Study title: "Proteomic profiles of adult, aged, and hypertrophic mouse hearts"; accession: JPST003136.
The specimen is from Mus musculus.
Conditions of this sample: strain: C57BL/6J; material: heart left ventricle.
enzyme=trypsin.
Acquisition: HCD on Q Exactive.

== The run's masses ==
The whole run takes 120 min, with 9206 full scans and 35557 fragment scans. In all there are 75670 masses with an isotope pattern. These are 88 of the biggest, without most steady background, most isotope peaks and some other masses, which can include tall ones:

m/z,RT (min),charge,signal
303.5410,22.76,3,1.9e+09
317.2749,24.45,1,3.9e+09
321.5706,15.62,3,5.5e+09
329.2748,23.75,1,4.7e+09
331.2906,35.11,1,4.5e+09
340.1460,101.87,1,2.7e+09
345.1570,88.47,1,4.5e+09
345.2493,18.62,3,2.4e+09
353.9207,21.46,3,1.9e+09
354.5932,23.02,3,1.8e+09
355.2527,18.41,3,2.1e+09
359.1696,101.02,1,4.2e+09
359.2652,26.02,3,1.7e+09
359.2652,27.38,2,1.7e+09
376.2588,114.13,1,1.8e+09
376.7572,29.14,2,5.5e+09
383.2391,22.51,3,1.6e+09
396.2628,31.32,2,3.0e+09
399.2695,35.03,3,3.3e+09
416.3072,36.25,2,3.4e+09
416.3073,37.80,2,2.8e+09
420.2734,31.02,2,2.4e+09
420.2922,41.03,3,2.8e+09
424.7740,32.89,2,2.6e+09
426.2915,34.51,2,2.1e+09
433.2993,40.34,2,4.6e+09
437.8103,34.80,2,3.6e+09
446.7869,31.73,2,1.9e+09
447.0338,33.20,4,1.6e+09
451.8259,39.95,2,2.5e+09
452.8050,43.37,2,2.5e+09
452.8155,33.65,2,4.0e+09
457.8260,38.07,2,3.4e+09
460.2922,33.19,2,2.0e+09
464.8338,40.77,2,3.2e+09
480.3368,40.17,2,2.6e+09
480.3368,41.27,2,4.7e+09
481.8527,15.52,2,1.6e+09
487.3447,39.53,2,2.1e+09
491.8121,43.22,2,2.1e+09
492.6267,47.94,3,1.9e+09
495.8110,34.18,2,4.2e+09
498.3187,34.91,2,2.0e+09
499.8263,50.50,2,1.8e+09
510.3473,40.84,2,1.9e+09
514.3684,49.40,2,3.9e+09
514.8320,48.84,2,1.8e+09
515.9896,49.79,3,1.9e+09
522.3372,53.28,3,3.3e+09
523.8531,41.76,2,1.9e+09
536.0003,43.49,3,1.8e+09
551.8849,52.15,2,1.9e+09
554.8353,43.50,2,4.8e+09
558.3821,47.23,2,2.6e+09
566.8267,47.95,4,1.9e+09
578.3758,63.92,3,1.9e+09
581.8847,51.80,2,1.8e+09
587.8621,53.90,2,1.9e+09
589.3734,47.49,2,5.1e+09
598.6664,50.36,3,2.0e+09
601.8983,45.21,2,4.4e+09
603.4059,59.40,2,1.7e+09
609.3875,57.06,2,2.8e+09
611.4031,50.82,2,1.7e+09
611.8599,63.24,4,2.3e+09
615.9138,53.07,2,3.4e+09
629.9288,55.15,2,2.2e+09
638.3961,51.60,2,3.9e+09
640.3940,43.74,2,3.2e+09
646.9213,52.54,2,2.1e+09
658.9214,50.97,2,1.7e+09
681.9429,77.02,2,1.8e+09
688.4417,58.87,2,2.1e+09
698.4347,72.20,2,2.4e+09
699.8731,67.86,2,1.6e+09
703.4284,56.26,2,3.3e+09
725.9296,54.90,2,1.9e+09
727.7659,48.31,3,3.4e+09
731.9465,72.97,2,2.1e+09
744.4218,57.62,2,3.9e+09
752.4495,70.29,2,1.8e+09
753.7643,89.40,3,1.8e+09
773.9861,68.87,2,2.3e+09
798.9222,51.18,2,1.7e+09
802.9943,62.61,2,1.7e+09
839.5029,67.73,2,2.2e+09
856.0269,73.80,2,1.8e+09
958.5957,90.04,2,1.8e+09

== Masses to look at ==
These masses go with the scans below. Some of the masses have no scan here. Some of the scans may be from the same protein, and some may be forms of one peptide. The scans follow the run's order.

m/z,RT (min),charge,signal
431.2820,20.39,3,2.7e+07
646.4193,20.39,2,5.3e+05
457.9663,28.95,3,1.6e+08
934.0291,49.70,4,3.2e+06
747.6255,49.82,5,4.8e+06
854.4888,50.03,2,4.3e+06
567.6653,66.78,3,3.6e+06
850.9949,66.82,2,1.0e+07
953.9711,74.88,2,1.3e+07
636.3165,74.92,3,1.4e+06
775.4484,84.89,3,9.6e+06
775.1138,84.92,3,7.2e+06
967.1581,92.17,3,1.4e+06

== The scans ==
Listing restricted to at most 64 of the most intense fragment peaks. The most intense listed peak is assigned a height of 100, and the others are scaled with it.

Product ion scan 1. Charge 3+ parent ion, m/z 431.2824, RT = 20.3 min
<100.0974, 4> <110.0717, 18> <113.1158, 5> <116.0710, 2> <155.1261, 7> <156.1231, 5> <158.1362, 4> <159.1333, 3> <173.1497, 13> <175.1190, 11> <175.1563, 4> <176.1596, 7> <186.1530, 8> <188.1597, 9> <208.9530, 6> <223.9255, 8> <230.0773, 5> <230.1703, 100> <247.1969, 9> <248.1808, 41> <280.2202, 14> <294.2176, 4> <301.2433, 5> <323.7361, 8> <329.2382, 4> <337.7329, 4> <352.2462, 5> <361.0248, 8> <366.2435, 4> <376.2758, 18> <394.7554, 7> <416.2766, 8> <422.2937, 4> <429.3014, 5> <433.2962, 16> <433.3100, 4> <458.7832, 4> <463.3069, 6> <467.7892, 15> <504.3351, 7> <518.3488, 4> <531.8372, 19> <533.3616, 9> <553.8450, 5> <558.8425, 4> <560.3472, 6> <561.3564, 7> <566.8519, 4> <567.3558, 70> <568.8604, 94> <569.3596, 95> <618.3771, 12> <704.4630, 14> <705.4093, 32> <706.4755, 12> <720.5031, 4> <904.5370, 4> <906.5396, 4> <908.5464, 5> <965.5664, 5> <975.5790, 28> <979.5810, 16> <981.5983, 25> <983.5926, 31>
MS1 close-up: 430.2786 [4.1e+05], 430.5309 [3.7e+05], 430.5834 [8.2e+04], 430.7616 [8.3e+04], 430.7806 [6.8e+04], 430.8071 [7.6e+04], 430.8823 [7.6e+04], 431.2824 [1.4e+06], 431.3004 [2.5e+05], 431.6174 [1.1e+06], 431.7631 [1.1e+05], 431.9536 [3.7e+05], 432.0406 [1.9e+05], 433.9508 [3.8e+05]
What each peak is: [(230.1703, "intact tag"), (705.4093, "y(6)"), (376.2758, "y(1)"), (433.2962, "y(2)"), (618.3771, "y(5)"), (561.3564, "y(4)"), (504.3351, "y(3)"), (394.7554, "b(4)²⁺"), (366.2435, "b(3)²⁺"), (458.7832, "b(6)²⁺"), (294.2176, "b(1)²⁺"), (337.7329, "b(2)²⁺")]
Potential peptides:
- [+229.1629]-K[+229.1629]SGGAGK[+229.1629] (probable, 90%)

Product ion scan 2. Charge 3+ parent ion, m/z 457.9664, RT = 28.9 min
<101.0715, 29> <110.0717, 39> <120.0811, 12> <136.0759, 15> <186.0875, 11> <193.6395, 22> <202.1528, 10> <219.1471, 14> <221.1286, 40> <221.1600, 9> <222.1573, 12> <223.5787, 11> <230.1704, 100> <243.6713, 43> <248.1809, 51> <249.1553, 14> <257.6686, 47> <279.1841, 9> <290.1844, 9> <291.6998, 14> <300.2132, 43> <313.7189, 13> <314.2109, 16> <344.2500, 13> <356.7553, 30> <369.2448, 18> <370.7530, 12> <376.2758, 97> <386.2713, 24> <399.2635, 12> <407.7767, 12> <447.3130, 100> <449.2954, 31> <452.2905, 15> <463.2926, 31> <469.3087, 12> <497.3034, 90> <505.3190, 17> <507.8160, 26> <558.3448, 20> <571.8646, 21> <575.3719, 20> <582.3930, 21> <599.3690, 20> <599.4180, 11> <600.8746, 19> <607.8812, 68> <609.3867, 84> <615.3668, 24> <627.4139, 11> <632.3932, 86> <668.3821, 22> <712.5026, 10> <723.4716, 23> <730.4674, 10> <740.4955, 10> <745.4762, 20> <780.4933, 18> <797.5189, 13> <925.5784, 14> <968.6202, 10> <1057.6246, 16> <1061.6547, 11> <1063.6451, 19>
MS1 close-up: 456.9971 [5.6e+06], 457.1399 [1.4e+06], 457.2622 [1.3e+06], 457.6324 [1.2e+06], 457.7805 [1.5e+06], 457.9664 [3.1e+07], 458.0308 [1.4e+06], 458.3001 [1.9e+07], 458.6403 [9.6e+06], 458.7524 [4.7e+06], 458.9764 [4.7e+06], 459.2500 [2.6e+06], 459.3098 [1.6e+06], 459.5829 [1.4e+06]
What each peak is: [(230.1704, "intact tag"), (447.3130, "y(2)"), (376.2758, "y(1)"), (632.3932, "y(5)"), (463.2926, "b(7)²⁺"), (101.0715, "imm. Q"), (615.3668, "y(5)-NH3"), (386.2713, "b(1)"), (723.4716, "b(4)-NH3"), (193.6395, "b(1)²⁺"), (575.3719, "y(4)"), (558.3448, "y(4)-NH3"), (780.4933, "b(5)-NH3"), (452.2905, "prec-NH3³⁺"), (925.5784, "b(7)"), (797.5189, "b(5)"), (370.7530, "b(4)²⁺"), (399.2635, "b(5)²⁺"), (186.0875, "internal GAG"), (712.5026, "a(4)"), (740.4955, "b(4)")]
Potential peptides:
- [+229.1629]-RLLQGAGAK[+229.1629] (possible, 55%)
- [+229.1629]-RLLQAGGAK[+229.1629] (unlikely, 10%)
- [+229.1629]-RLQLAGGAK[+229.1629] (unlikely, 10%)

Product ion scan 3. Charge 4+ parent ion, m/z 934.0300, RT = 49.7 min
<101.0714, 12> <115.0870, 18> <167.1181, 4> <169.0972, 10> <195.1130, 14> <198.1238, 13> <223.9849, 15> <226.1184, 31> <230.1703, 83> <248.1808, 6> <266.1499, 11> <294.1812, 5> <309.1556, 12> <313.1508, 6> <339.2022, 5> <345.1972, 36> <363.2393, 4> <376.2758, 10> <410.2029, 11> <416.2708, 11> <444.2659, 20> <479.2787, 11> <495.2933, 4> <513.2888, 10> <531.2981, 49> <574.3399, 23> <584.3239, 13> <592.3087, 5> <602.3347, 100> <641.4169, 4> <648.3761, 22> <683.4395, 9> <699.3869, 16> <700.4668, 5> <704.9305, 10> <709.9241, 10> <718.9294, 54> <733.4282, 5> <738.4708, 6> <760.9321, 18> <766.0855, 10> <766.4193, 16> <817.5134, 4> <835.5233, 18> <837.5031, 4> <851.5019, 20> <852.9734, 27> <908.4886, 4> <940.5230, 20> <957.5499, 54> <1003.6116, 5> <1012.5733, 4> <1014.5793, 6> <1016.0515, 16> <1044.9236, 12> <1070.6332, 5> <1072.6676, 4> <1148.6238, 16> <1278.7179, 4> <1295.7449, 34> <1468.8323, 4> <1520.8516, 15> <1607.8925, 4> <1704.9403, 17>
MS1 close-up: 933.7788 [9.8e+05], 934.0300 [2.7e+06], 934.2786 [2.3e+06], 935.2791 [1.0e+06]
What each peak is: [(602.3347, "b(4)"), (230.1703, "intact tag"), (718.9294, "b(10)²⁺"), (957.5499, "y(6)"), (531.2981, "b(3)"), (345.1972, "b(1)"), (1295.7449, "y(9)"), (226.1184, "internal QP"), (852.9734, "y(13)²⁺"), (574.3399, "a(4)"), (648.3761, "y(9)²⁺"), (444.2659, "b(2)"), (940.5230, "y(6)-NH3"), (851.5019, "b(13)²⁺"), (760.9321, "y(11)²⁺"), (835.5233, "internal PPPVSK[+229.1629]"), (1704.9403, "y(13)"), (699.3869, "b(5)"), (1016.0515, "y(16)²⁺"), (766.4193, "y(19)³⁺ isotope"), (1148.6238, "y(19)²⁺"), (1520.8516, "y(11)"), (195.1130, "internal PP"), (584.3239, "b(4)-H2O"), (198.1238, "internal QP-CO"), (101.0714, "imm. Q"), (479.2787, "y(6)²⁺"), (410.2029, "internal QPSP"), (266.1499, "internal APP"), (416.2708, "a(2)"), (709.9241, "b(10)-H2O²⁺"), (169.0972, "internal AP"), (513.2888, "b(3)-H2O"), (376.2758, "y(1)"), (766.0855, "y(19)³⁺"), (683.4395, "y(4)-NH3"), (738.4708, "internal PPVSK[+229.1629]"), (1014.5793, "b(16)²⁺"), (313.1508, "internal QPS"), (592.3087, "internal PPAPTQ"), (700.4668, "y(4)"), (339.2022, "internal PQI"), (294.1812, "internal PPV"), (1070.6332, "y(7)"), (641.4169, "internal PVSK[+229.1629]"), (1468.8323, "y(23)²⁺"), (908.4886, "y(14)-NH3²⁺"), (1278.7179, "y(9)-NH3"), (167.1181, "internal PP-CO"), (1607.8925, "y(12)")]
Potential peptides:
- [+229.1629]-DVSAPPPVSK[+229.1629]PPAPTQPSPQPQIPC[+57.0215]PARK[+229.1629] at M+1 (confident, 99%)

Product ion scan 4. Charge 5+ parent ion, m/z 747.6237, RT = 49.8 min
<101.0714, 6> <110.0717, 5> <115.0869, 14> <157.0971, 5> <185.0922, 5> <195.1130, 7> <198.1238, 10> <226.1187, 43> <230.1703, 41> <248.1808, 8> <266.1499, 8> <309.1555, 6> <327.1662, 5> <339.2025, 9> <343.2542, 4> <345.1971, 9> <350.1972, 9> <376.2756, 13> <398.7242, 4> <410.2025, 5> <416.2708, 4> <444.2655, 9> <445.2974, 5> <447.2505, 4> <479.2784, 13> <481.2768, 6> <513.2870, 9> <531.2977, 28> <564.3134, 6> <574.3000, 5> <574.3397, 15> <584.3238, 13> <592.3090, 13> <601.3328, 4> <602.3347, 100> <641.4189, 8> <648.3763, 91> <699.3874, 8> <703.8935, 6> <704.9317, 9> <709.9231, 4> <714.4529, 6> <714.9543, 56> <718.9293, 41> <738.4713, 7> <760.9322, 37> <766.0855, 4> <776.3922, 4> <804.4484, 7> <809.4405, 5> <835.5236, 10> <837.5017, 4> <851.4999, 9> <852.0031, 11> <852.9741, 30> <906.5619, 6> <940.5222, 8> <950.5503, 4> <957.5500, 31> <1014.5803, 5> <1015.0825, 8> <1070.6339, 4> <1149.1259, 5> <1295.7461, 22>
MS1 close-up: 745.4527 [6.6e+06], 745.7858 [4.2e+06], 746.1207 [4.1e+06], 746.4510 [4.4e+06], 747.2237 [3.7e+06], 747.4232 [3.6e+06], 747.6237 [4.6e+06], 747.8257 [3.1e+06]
What each peak is: [(602.3347, "b(4)"), (648.3763, "y(9)²⁺"), (226.1187, "internal QP"), (718.9293, "b(10)²⁺"), (230.1703, "intact tag"), (760.9322, "y(11)²⁺"), (957.5500, "y(6)"), (852.9741, "y(13)²⁺"), (531.2977, "b(3)"), (1295.7461, "y(9)"), (574.3397, "a(4)"), (592.3090, "internal PPAPTQ"), (584.3238, "b(4)-H2O"), (376.2756, "y(1)"), (479.2784, "y(6)²⁺"), (852.0031, "b(13)²⁺ isotope"), (198.1238, "internal QP-CO"), (835.5236, "internal PPPVSK[+229.1629]"), (345.1971, "b(1)"), (444.2655, "b(2)"), (339.2025, "internal PQI"), (851.4999, "b(13)²⁺"), (513.2870, "b(3)-H2O"), (699.3874, "b(5)"), (641.4189, "internal PVSK[+229.1629]"), (266.1499, "internal APP"), (940.5222, "y(6)-NH3"), (1015.0825, "b(16)²⁺ isotope"), (804.4484, "y(12)²⁺"), (738.4713, "internal PPVSK[+229.1629]"), (195.1130, "internal PP"), (703.8935, "y(10)-NH3²⁺"), (101.0714, "imm. Q"), (564.3134, "internal PQPQI"), (309.1555, "internal PTQ-H2O"), (185.0922, "internal PS"), (410.2025, "internal QPSP"), (157.0971, "internal PS-CO"), (1014.5803, "b(16)²⁺"), (327.1662, "internal PTQ"), (445.2974, "internal SK[+229.1629]"), (416.2708, "a(2)"), (1070.6339, "y(7)"), (950.5503, "b(15)²⁺"), (709.9231, "b(10)-H2O²⁺"), (766.0855, "y(19)³⁺")]
Potential peptides:
- [+229.1629]-DVSAPPPVSK[+229.1629]PPAPTQPSPQPQIPC[+57.0215]PARK[+229.1629] at M+2 (probable, 95%)
- [+229.1629]-DVSAPPPVSK[+229.1629]PPAPTQ[+0.9840]PSPQPQIPC[+57.0215]PARK[+229.1629] at M+1 (unlikely, 5%)

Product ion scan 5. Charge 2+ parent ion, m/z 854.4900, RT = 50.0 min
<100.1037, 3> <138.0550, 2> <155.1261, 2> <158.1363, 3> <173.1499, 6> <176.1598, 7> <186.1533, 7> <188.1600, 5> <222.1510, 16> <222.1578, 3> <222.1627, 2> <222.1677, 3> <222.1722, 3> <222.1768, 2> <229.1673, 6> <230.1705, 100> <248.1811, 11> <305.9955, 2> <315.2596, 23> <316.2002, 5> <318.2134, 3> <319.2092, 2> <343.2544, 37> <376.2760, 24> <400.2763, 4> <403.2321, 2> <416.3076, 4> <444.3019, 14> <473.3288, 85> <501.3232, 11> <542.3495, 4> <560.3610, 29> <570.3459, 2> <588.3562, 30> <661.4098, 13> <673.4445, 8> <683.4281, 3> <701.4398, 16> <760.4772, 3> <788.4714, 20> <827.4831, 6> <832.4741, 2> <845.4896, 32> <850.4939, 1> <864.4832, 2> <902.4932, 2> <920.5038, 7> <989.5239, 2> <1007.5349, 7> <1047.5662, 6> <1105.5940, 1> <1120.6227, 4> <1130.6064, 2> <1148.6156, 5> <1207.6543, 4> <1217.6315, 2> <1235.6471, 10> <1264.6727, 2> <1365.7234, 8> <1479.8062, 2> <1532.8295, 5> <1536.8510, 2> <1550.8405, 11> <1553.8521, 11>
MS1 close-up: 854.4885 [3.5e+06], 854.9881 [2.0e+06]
What each peak is: [(230.1705, "intact tag"), (473.3288, "a(3)"), (343.2544, "b(1)"), (845.4896, "prec-H2O²⁺"), (588.3562, "b(4)"), (560.3610, "a(4)"), (376.2760, "y(1)"), (315.2596, "a(1)"), (788.4714, "b(6)"), (701.4398, "b(5)"), (444.3019, "b(2)"), (501.3232, "b(3)"), (1365.7234, "y(10)"), (673.4445, "a(5)"), (920.5038, "y(5)"), (1007.5349, "y(6)"), (416.3076, "a(2)"), (1207.6543, "y(8)"), (1120.6227, "y(7)"), (683.4281, "b(5)-H2O"), (760.4772, "a(6)"), (1264.6727, "y(9)"), (902.4932, "y(5)-H2O"), (570.3459, "b(4)-H2O")]
Potential peptides:
- [+229.1629]-LTGSLSDRWSK[+229.1629] (possible, 50%)
- [+229.1629]-LTGSSLDRWSK[+229.1629] (unlikely, 25%)

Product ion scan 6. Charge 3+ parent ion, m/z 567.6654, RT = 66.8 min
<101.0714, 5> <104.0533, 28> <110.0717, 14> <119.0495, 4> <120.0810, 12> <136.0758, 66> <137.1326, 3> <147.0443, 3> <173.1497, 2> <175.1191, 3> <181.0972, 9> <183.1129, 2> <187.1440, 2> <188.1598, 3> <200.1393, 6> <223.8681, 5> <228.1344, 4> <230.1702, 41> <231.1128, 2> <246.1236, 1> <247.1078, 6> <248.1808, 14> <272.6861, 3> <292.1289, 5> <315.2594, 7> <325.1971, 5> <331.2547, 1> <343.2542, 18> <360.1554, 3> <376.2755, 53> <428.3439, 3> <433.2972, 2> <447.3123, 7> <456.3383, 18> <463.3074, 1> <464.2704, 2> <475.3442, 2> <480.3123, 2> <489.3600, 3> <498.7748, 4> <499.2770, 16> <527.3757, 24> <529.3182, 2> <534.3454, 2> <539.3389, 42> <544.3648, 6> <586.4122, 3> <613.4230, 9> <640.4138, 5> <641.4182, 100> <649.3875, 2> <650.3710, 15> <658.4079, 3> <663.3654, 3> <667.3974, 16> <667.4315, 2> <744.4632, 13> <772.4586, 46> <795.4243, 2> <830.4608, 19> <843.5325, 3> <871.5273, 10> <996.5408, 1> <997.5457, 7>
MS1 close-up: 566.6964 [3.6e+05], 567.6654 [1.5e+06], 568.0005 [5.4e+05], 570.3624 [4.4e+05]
What each peak is: [(641.4182, "b(4)"), (136.0758, "imm. Y"), (376.2755, "y(1)"), (772.4586, "b(5)"), (539.3389, "y(2)"), (230.1702, "intact tag"), (104.0533, "imm. M"), (527.3757, "b(3)"), (830.4608, "y(4)"), (456.3383, "b(2)"), (343.2542, "b(1)"), (667.3974, "y(3)"), (650.3710, "y(3)-NH3"), (744.4632, "a(5)"), (871.5273, "b(6)"), (613.4230, "a(4)"), (315.2594, "a(1)"), (292.1289, "internal YQ"), (101.0714, "imm. Q"), (428.3439, "a(2)"), (843.5325, "a(6)"), (649.3875, "y(3)-H2O")]
Potential peptides:
- [+229.1629]-LLANMVYQYK[+229.1629] (confident, 99%)

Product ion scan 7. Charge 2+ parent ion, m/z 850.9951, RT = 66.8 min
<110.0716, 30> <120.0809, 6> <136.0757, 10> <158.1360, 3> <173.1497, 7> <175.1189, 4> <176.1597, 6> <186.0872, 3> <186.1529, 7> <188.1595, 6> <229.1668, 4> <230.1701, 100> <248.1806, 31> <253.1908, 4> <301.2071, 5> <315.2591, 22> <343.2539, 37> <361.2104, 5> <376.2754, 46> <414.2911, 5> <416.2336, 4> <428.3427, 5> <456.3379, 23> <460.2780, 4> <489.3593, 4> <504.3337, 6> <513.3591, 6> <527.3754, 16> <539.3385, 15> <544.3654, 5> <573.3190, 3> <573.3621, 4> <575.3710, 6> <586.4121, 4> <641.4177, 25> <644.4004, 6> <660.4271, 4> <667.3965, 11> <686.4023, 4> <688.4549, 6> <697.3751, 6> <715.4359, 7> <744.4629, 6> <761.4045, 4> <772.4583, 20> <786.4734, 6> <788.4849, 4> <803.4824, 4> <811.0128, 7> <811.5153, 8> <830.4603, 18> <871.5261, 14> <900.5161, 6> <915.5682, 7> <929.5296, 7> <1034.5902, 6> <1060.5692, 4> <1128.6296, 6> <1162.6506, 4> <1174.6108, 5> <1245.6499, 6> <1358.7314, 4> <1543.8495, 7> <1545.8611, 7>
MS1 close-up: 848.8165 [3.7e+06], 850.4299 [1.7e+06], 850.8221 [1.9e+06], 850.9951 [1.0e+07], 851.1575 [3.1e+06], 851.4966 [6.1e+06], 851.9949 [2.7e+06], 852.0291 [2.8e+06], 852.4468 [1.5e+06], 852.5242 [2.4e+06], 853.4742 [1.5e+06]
Same neutral mass as scan 6, at another charge and at about the same time. Recurring here: that scan's b(3), b(4), b(5), b(6), y(1), y(2), y(3) and y(4).
What each peak is: [(230.1701, "intact tag"), (376.2754, "y(1)"), (343.2539, "b(1)"), (641.4177, "b(4)"), (456.3379, "b(2)"), (315.2591, "a(1)"), (772.4583, "b(5)"), (830.4603, "y(4)"), (527.3754, "b(3)"), (539.3385, "y(2)"), (871.5261, "b(6)"), (667.3965, "y(3)"), (136.0757, "imm. Y"), (929.5296, "y(5)"), (1245.6499, "y(8)"), (744.4629, "a(5)"), (1034.5902, "b(7)"), (428.3427, "a(2)"), (1174.6108, "y(7)"), (1060.5692, "y(6)"), (1358.7314, "y(9)"), (1162.6506, "b(8)"), (186.0872, "internal AN")]
Potential peptides:
- [+229.1629]-LLANMVYQYK[+229.1629] (confident, 99%)

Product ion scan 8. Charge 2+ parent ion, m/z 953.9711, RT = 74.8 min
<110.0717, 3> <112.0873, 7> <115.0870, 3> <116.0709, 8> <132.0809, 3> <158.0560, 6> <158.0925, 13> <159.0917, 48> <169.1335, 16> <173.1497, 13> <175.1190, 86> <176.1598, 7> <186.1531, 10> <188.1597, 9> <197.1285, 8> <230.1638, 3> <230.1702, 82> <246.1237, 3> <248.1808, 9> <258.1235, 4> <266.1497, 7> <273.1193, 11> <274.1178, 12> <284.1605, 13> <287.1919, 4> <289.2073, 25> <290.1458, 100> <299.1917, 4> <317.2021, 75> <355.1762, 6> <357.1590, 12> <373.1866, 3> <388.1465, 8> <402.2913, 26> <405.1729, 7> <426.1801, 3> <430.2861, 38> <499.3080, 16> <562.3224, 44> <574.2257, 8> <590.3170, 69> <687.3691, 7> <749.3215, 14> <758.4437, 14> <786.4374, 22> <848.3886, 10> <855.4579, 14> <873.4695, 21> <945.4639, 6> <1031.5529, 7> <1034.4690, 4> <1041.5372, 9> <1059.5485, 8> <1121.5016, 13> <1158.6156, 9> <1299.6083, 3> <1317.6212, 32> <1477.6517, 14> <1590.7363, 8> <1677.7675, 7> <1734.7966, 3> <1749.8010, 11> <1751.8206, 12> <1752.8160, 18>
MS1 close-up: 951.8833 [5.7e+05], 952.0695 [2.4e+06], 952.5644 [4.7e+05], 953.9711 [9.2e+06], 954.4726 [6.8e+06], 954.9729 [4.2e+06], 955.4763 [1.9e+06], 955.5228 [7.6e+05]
What each peak is: [(290.1458, "y(2)"), (175.1190, "y(1)"), (230.1702, "intact tag"), (317.2021, "b(1)"), (590.3170, "b(3)"), (159.0917, "imm. W"), (562.3224, "a(3)"), (430.2861, "b(2)"), (1317.6212, "y(11)"), (402.2913, "a(2)"), (289.2073, "a(1)"), (786.4374, "b(5)"), (873.4695, "b(6)"), (169.1335, "internal PV-CO"), (1477.6517, "y(12)"), (758.4437, "a(5)"), (855.4579, "b(6)-H2O"), (749.3215, "y(6)"), (1121.5016, "y(9)"), (284.1605, "internal PVS"), (158.0925, "y(1)-NH3"), (274.1178, "internal SW"), (357.1590, "internal C[+57.0215]PV"), (273.1193, "y(2)-NH3"), (848.3886, "y(7)"), (1158.6156, "b(8)"), (1041.5372, "b(7)-H2O"), (1059.5485, "b(7)"), (197.1285, "internal PV"), (574.2257, "y(4)-NH3"), (388.1465, "y(3)-NH3"), (1590.7363, "y(13)"), (1031.5529, "a(7)"), (687.3691, "b(4)"), (405.1729, "y(3)"), (112.0873, "imm. R-NH3"), (266.1497, "internal PVS-H2O"), (355.1762, "internal VSW-H2O"), (945.4639, "prec-NH3²⁺"), (258.1235, "internal AW"), (1034.4690, "y(8)"), (373.1866, "internal VSW"), (1299.6083, "y(11)-H2O"), (246.1237, "internal SW-CO")]
Potential peptides:
- [+229.1629]-SLC[+57.0215]PVSWVSAWDDR (confident, 99%)

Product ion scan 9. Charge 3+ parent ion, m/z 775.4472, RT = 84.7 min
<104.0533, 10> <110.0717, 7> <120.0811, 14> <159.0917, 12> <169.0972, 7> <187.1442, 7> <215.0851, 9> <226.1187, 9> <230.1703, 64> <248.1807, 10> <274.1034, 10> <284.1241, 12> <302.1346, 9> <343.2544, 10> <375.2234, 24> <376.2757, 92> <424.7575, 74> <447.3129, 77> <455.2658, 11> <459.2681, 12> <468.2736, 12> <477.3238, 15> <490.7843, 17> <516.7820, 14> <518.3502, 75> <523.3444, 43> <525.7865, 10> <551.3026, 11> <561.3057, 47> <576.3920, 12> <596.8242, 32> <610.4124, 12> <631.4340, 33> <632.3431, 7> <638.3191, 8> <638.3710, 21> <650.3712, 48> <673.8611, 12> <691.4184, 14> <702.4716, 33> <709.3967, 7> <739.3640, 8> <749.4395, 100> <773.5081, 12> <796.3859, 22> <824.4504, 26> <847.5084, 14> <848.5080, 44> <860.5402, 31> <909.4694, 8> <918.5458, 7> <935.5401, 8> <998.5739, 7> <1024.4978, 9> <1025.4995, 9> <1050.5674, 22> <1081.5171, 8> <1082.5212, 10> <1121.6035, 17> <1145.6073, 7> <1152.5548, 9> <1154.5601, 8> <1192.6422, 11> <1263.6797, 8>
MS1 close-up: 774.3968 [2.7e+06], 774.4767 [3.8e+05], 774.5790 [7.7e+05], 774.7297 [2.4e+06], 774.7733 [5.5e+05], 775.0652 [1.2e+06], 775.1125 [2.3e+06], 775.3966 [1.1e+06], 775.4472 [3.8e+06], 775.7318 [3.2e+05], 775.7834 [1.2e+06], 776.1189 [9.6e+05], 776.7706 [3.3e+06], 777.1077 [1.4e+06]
What each peak is: [(749.4395, "b(5)"), (376.2757, "y(1)"), (447.3129, "y(2)"), (518.3502, "y(3)"), (230.1703, "intact tag"), (650.3712, "b(4)"), (848.5080, "b(6)"), (631.4340, "y(4)"), (702.4716, "y(5)"), (860.5402, "y(7)"), (1050.5674, "b(8)"), (1121.6035, "b(9)"), (773.5081, "y(6)"), (284.1241, "internal VSD-H2O"), (551.3026, "b(3)"), (1192.6422, "b(10)"), (274.1034, "internal SDA"), (302.1346, "internal VSD"), (1263.6797, "b(11)"), (935.5401, "b(7)")]
Potential peptides:
- [+229.1629]-YSAVVVSDAAATVSAALAAK[+229.1629] at M+1 (confident, 99%)

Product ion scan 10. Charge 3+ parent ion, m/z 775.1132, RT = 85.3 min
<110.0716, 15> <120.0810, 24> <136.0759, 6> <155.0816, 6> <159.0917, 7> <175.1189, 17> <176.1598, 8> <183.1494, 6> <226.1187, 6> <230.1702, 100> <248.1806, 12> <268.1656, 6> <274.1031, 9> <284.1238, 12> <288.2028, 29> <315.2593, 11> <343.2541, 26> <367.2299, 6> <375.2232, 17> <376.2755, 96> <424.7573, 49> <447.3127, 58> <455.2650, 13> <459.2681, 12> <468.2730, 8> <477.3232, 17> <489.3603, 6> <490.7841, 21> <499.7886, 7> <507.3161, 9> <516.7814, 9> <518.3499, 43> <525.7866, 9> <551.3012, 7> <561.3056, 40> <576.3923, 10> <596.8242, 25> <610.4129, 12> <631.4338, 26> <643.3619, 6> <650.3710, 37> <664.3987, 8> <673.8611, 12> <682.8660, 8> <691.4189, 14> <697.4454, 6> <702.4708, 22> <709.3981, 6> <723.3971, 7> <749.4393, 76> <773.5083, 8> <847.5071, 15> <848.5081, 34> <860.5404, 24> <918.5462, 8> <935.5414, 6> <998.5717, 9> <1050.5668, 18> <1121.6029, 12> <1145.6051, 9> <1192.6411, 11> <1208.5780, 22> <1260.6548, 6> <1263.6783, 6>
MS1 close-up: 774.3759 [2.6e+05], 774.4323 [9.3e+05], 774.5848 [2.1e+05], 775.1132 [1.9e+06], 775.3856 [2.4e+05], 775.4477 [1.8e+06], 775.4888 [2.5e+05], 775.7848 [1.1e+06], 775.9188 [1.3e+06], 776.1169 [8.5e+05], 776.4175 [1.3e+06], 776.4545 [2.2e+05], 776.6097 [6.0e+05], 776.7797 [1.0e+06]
What each peak is: [(230.1702, "intact tag"), (376.2755, "y(1)"), (749.4393, "b(5)"), (447.3127, "y(2)"), (518.3499, "y(3)"), (650.3710, "b(4)"), (848.5081, "b(6)"), (631.4338, "y(4)"), (860.5404, "y(7)"), (702.4708, "y(5)"), (1050.5668, "b(8)"), (1121.6029, "b(9)"), (1192.6411, "b(10)"), (274.1031, "internal SDA"), (773.5083, "y(6)"), (551.3012, "b(3)"), (136.0759, "imm. Y"), (935.5414, "b(7)"), (1263.6783, "b(11)")]
Potential peptides:
- [+229.1629]-YSAVVVSDAAATVSAALAAK[+229.1629] (confident, 99%)

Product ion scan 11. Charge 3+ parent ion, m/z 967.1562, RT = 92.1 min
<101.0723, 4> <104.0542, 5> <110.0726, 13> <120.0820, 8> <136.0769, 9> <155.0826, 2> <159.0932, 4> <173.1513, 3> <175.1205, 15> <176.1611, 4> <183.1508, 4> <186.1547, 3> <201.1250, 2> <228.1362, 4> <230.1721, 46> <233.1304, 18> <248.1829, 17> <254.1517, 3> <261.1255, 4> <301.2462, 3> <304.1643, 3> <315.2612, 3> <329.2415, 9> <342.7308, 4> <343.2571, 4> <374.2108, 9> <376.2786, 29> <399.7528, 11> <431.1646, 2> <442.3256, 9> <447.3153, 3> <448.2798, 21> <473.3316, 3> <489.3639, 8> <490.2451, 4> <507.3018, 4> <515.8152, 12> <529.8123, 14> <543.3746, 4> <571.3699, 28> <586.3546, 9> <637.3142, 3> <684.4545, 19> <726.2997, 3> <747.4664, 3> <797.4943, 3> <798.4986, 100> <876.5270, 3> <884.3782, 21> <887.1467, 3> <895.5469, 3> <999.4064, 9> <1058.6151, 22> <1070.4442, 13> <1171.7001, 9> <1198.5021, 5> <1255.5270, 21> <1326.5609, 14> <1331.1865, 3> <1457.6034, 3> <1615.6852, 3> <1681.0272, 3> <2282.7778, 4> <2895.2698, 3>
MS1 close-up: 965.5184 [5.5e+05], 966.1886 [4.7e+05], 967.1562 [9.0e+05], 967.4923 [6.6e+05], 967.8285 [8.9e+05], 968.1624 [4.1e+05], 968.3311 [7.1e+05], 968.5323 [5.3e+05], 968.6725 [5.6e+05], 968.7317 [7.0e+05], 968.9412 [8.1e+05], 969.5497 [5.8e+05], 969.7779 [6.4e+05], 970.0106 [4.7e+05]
What each peak is: [(798.4986, "b(5)"), (230.1721, "intact tag"), (571.3699, "b(3)"), (1058.6151, "b(7)"), (1255.5270, "y(11)"), (884.3782, "y(6)"), (684.4545, "b(4)"), (233.1304, "internal PY-CO"), (175.1205, "y(1)"), (1326.5609, "y(12)"), (1070.4442, "y(8)"), (136.0769, "imm. Y"), (999.4064, "y(7)"), (1171.7001, "b(8)"), (442.3256, "b(2)"), (329.2415, "b(1)"), (374.2108, "internal PYL"), (120.0820, "imm. F"), (104.0542, "imm. M"), (1198.5021, "y(10)"), (261.1255, "internal PY"), (228.1362, "internal IN"), (159.0932, "imm. W"), (490.2451, "y(3)"), (543.3746, "a(3)"), (301.2462, "a(1)"), (895.5469, "b(6)"), (1457.6034, "y(13)"), (637.3142, "y(4)"), (304.1643, "y(2)"), (1615.6852, "y(15)")]
Potential peptides:
- [+229.1629]-VIEINPYLLGTMAGGAADC[+57.0215]SFWER (probable, 90%)

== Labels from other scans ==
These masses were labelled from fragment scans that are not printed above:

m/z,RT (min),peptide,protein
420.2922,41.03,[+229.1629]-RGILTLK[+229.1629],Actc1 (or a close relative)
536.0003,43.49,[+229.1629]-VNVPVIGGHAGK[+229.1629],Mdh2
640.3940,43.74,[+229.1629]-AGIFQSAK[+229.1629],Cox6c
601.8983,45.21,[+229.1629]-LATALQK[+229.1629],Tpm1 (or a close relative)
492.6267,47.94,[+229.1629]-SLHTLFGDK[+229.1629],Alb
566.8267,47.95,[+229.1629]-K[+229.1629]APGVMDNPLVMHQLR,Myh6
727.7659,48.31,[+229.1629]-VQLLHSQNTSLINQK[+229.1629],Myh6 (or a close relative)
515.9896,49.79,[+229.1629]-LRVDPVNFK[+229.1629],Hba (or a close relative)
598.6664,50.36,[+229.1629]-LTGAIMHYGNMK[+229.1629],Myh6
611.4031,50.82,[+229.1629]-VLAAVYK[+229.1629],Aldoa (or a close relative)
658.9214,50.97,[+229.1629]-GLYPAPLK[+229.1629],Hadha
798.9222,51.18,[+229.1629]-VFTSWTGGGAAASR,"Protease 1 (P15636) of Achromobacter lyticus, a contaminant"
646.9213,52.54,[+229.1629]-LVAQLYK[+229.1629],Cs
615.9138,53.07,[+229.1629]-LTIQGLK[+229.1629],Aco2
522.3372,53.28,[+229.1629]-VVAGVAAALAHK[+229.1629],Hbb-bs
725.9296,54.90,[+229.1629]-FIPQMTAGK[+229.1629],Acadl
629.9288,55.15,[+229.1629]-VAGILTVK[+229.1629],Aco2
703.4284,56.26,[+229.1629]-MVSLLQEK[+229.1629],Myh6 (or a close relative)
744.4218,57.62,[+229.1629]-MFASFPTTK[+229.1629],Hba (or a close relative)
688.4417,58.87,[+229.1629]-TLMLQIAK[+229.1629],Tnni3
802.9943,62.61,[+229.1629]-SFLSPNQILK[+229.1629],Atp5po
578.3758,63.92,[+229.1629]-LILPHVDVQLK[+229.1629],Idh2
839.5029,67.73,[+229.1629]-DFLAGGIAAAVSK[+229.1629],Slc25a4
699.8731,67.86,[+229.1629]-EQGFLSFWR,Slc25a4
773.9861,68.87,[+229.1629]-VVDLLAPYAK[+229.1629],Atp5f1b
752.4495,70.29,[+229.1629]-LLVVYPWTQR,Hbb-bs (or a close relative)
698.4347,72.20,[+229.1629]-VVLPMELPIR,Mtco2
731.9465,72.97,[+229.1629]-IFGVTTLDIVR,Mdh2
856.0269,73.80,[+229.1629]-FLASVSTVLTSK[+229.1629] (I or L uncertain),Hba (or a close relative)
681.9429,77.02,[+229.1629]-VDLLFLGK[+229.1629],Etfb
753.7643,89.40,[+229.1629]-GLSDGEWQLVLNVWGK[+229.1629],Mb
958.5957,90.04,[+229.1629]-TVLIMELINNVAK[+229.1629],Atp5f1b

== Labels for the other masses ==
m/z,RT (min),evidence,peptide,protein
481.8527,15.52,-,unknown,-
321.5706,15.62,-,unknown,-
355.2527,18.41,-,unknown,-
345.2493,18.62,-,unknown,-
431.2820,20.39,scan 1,[+229.1629]-K[+229.1629]SGGAGK[+229.1629],Eef1a2
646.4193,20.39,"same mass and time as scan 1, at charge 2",[+229.1629]-K[+229.1629]SGGAGK[+229.1629],Eef1a2
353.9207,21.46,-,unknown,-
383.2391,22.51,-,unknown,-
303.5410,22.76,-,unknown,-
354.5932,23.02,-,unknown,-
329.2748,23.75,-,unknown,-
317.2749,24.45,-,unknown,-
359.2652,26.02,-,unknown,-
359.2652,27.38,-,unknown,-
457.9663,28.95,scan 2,[+229.1629]-RLLQGAGAK[+229.1629] (uncertain),-
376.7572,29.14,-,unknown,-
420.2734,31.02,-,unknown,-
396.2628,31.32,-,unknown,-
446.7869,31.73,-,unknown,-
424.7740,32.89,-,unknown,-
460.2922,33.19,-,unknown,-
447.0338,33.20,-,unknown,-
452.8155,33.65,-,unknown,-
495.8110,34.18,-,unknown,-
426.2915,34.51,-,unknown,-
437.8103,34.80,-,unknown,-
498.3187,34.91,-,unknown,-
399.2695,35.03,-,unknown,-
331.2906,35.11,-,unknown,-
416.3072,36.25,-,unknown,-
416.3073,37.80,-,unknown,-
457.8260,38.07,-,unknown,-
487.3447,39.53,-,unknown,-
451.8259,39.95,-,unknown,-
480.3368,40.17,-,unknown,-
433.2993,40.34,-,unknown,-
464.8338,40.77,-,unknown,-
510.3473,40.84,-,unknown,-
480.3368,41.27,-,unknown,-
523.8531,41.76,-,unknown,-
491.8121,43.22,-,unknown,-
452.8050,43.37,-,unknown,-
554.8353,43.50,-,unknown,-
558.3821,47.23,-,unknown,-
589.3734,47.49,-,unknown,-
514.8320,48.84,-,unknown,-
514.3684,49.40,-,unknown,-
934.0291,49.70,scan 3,[+229.1629]-DVSAPPPVSK[+229.1629]PPAPTQPSPQPQIPC[+57.0215]PARK[+229.1629] at M+1,Pdhx
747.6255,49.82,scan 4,[+229.1629]-DVSAPPPVSK[+229.1629]PPAPTQPSPQPQIPC[+57.0215]PARK[+229.1629] at M+2,Pdhx
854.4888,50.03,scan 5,[+229.1629]-LTGSLSDRWSK[+229.1629] (only a guess),-
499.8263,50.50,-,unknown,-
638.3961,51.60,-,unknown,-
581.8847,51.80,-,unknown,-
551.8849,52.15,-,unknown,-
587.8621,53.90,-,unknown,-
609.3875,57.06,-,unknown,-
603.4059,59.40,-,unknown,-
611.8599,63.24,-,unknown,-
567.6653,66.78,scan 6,[+229.1629]-LLANMVYQYK[+229.1629],Psmb5
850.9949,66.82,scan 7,[+229.1629]-LLANMVYQYK[+229.1629],Psmb5
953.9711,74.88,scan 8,[+229.1629]-SLC[+57.0215]PVSWVSAWDDR,Cox6b1
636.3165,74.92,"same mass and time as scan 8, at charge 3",[+229.1629]-SLC[+57.0215]PVSWVSAWDDR,Cox6b1
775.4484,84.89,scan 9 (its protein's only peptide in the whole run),[+229.1629]-YSAVVVSDAAATVSAALAAK[+229.1629] at M+1,Pdlim5 (rests on one peptide)
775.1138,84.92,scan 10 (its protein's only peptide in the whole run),[+229.1629]-YSAVVVSDAAATVSAALAAK[+229.1629],Pdlim5 (rests on one peptide)
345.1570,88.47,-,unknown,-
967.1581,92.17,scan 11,[+229.1629]-VIEINPYLLGTMAGGAADC[+57.0215]SFWER,Psmb5
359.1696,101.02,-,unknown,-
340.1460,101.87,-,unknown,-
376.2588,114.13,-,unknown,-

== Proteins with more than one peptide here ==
- Scans 6, 7 and 11: 2 peptides of Proteasome subunit beta type-5 (Psmb5, O55234). These scans cover residues 93-116 and 141-150 of its 264 residues.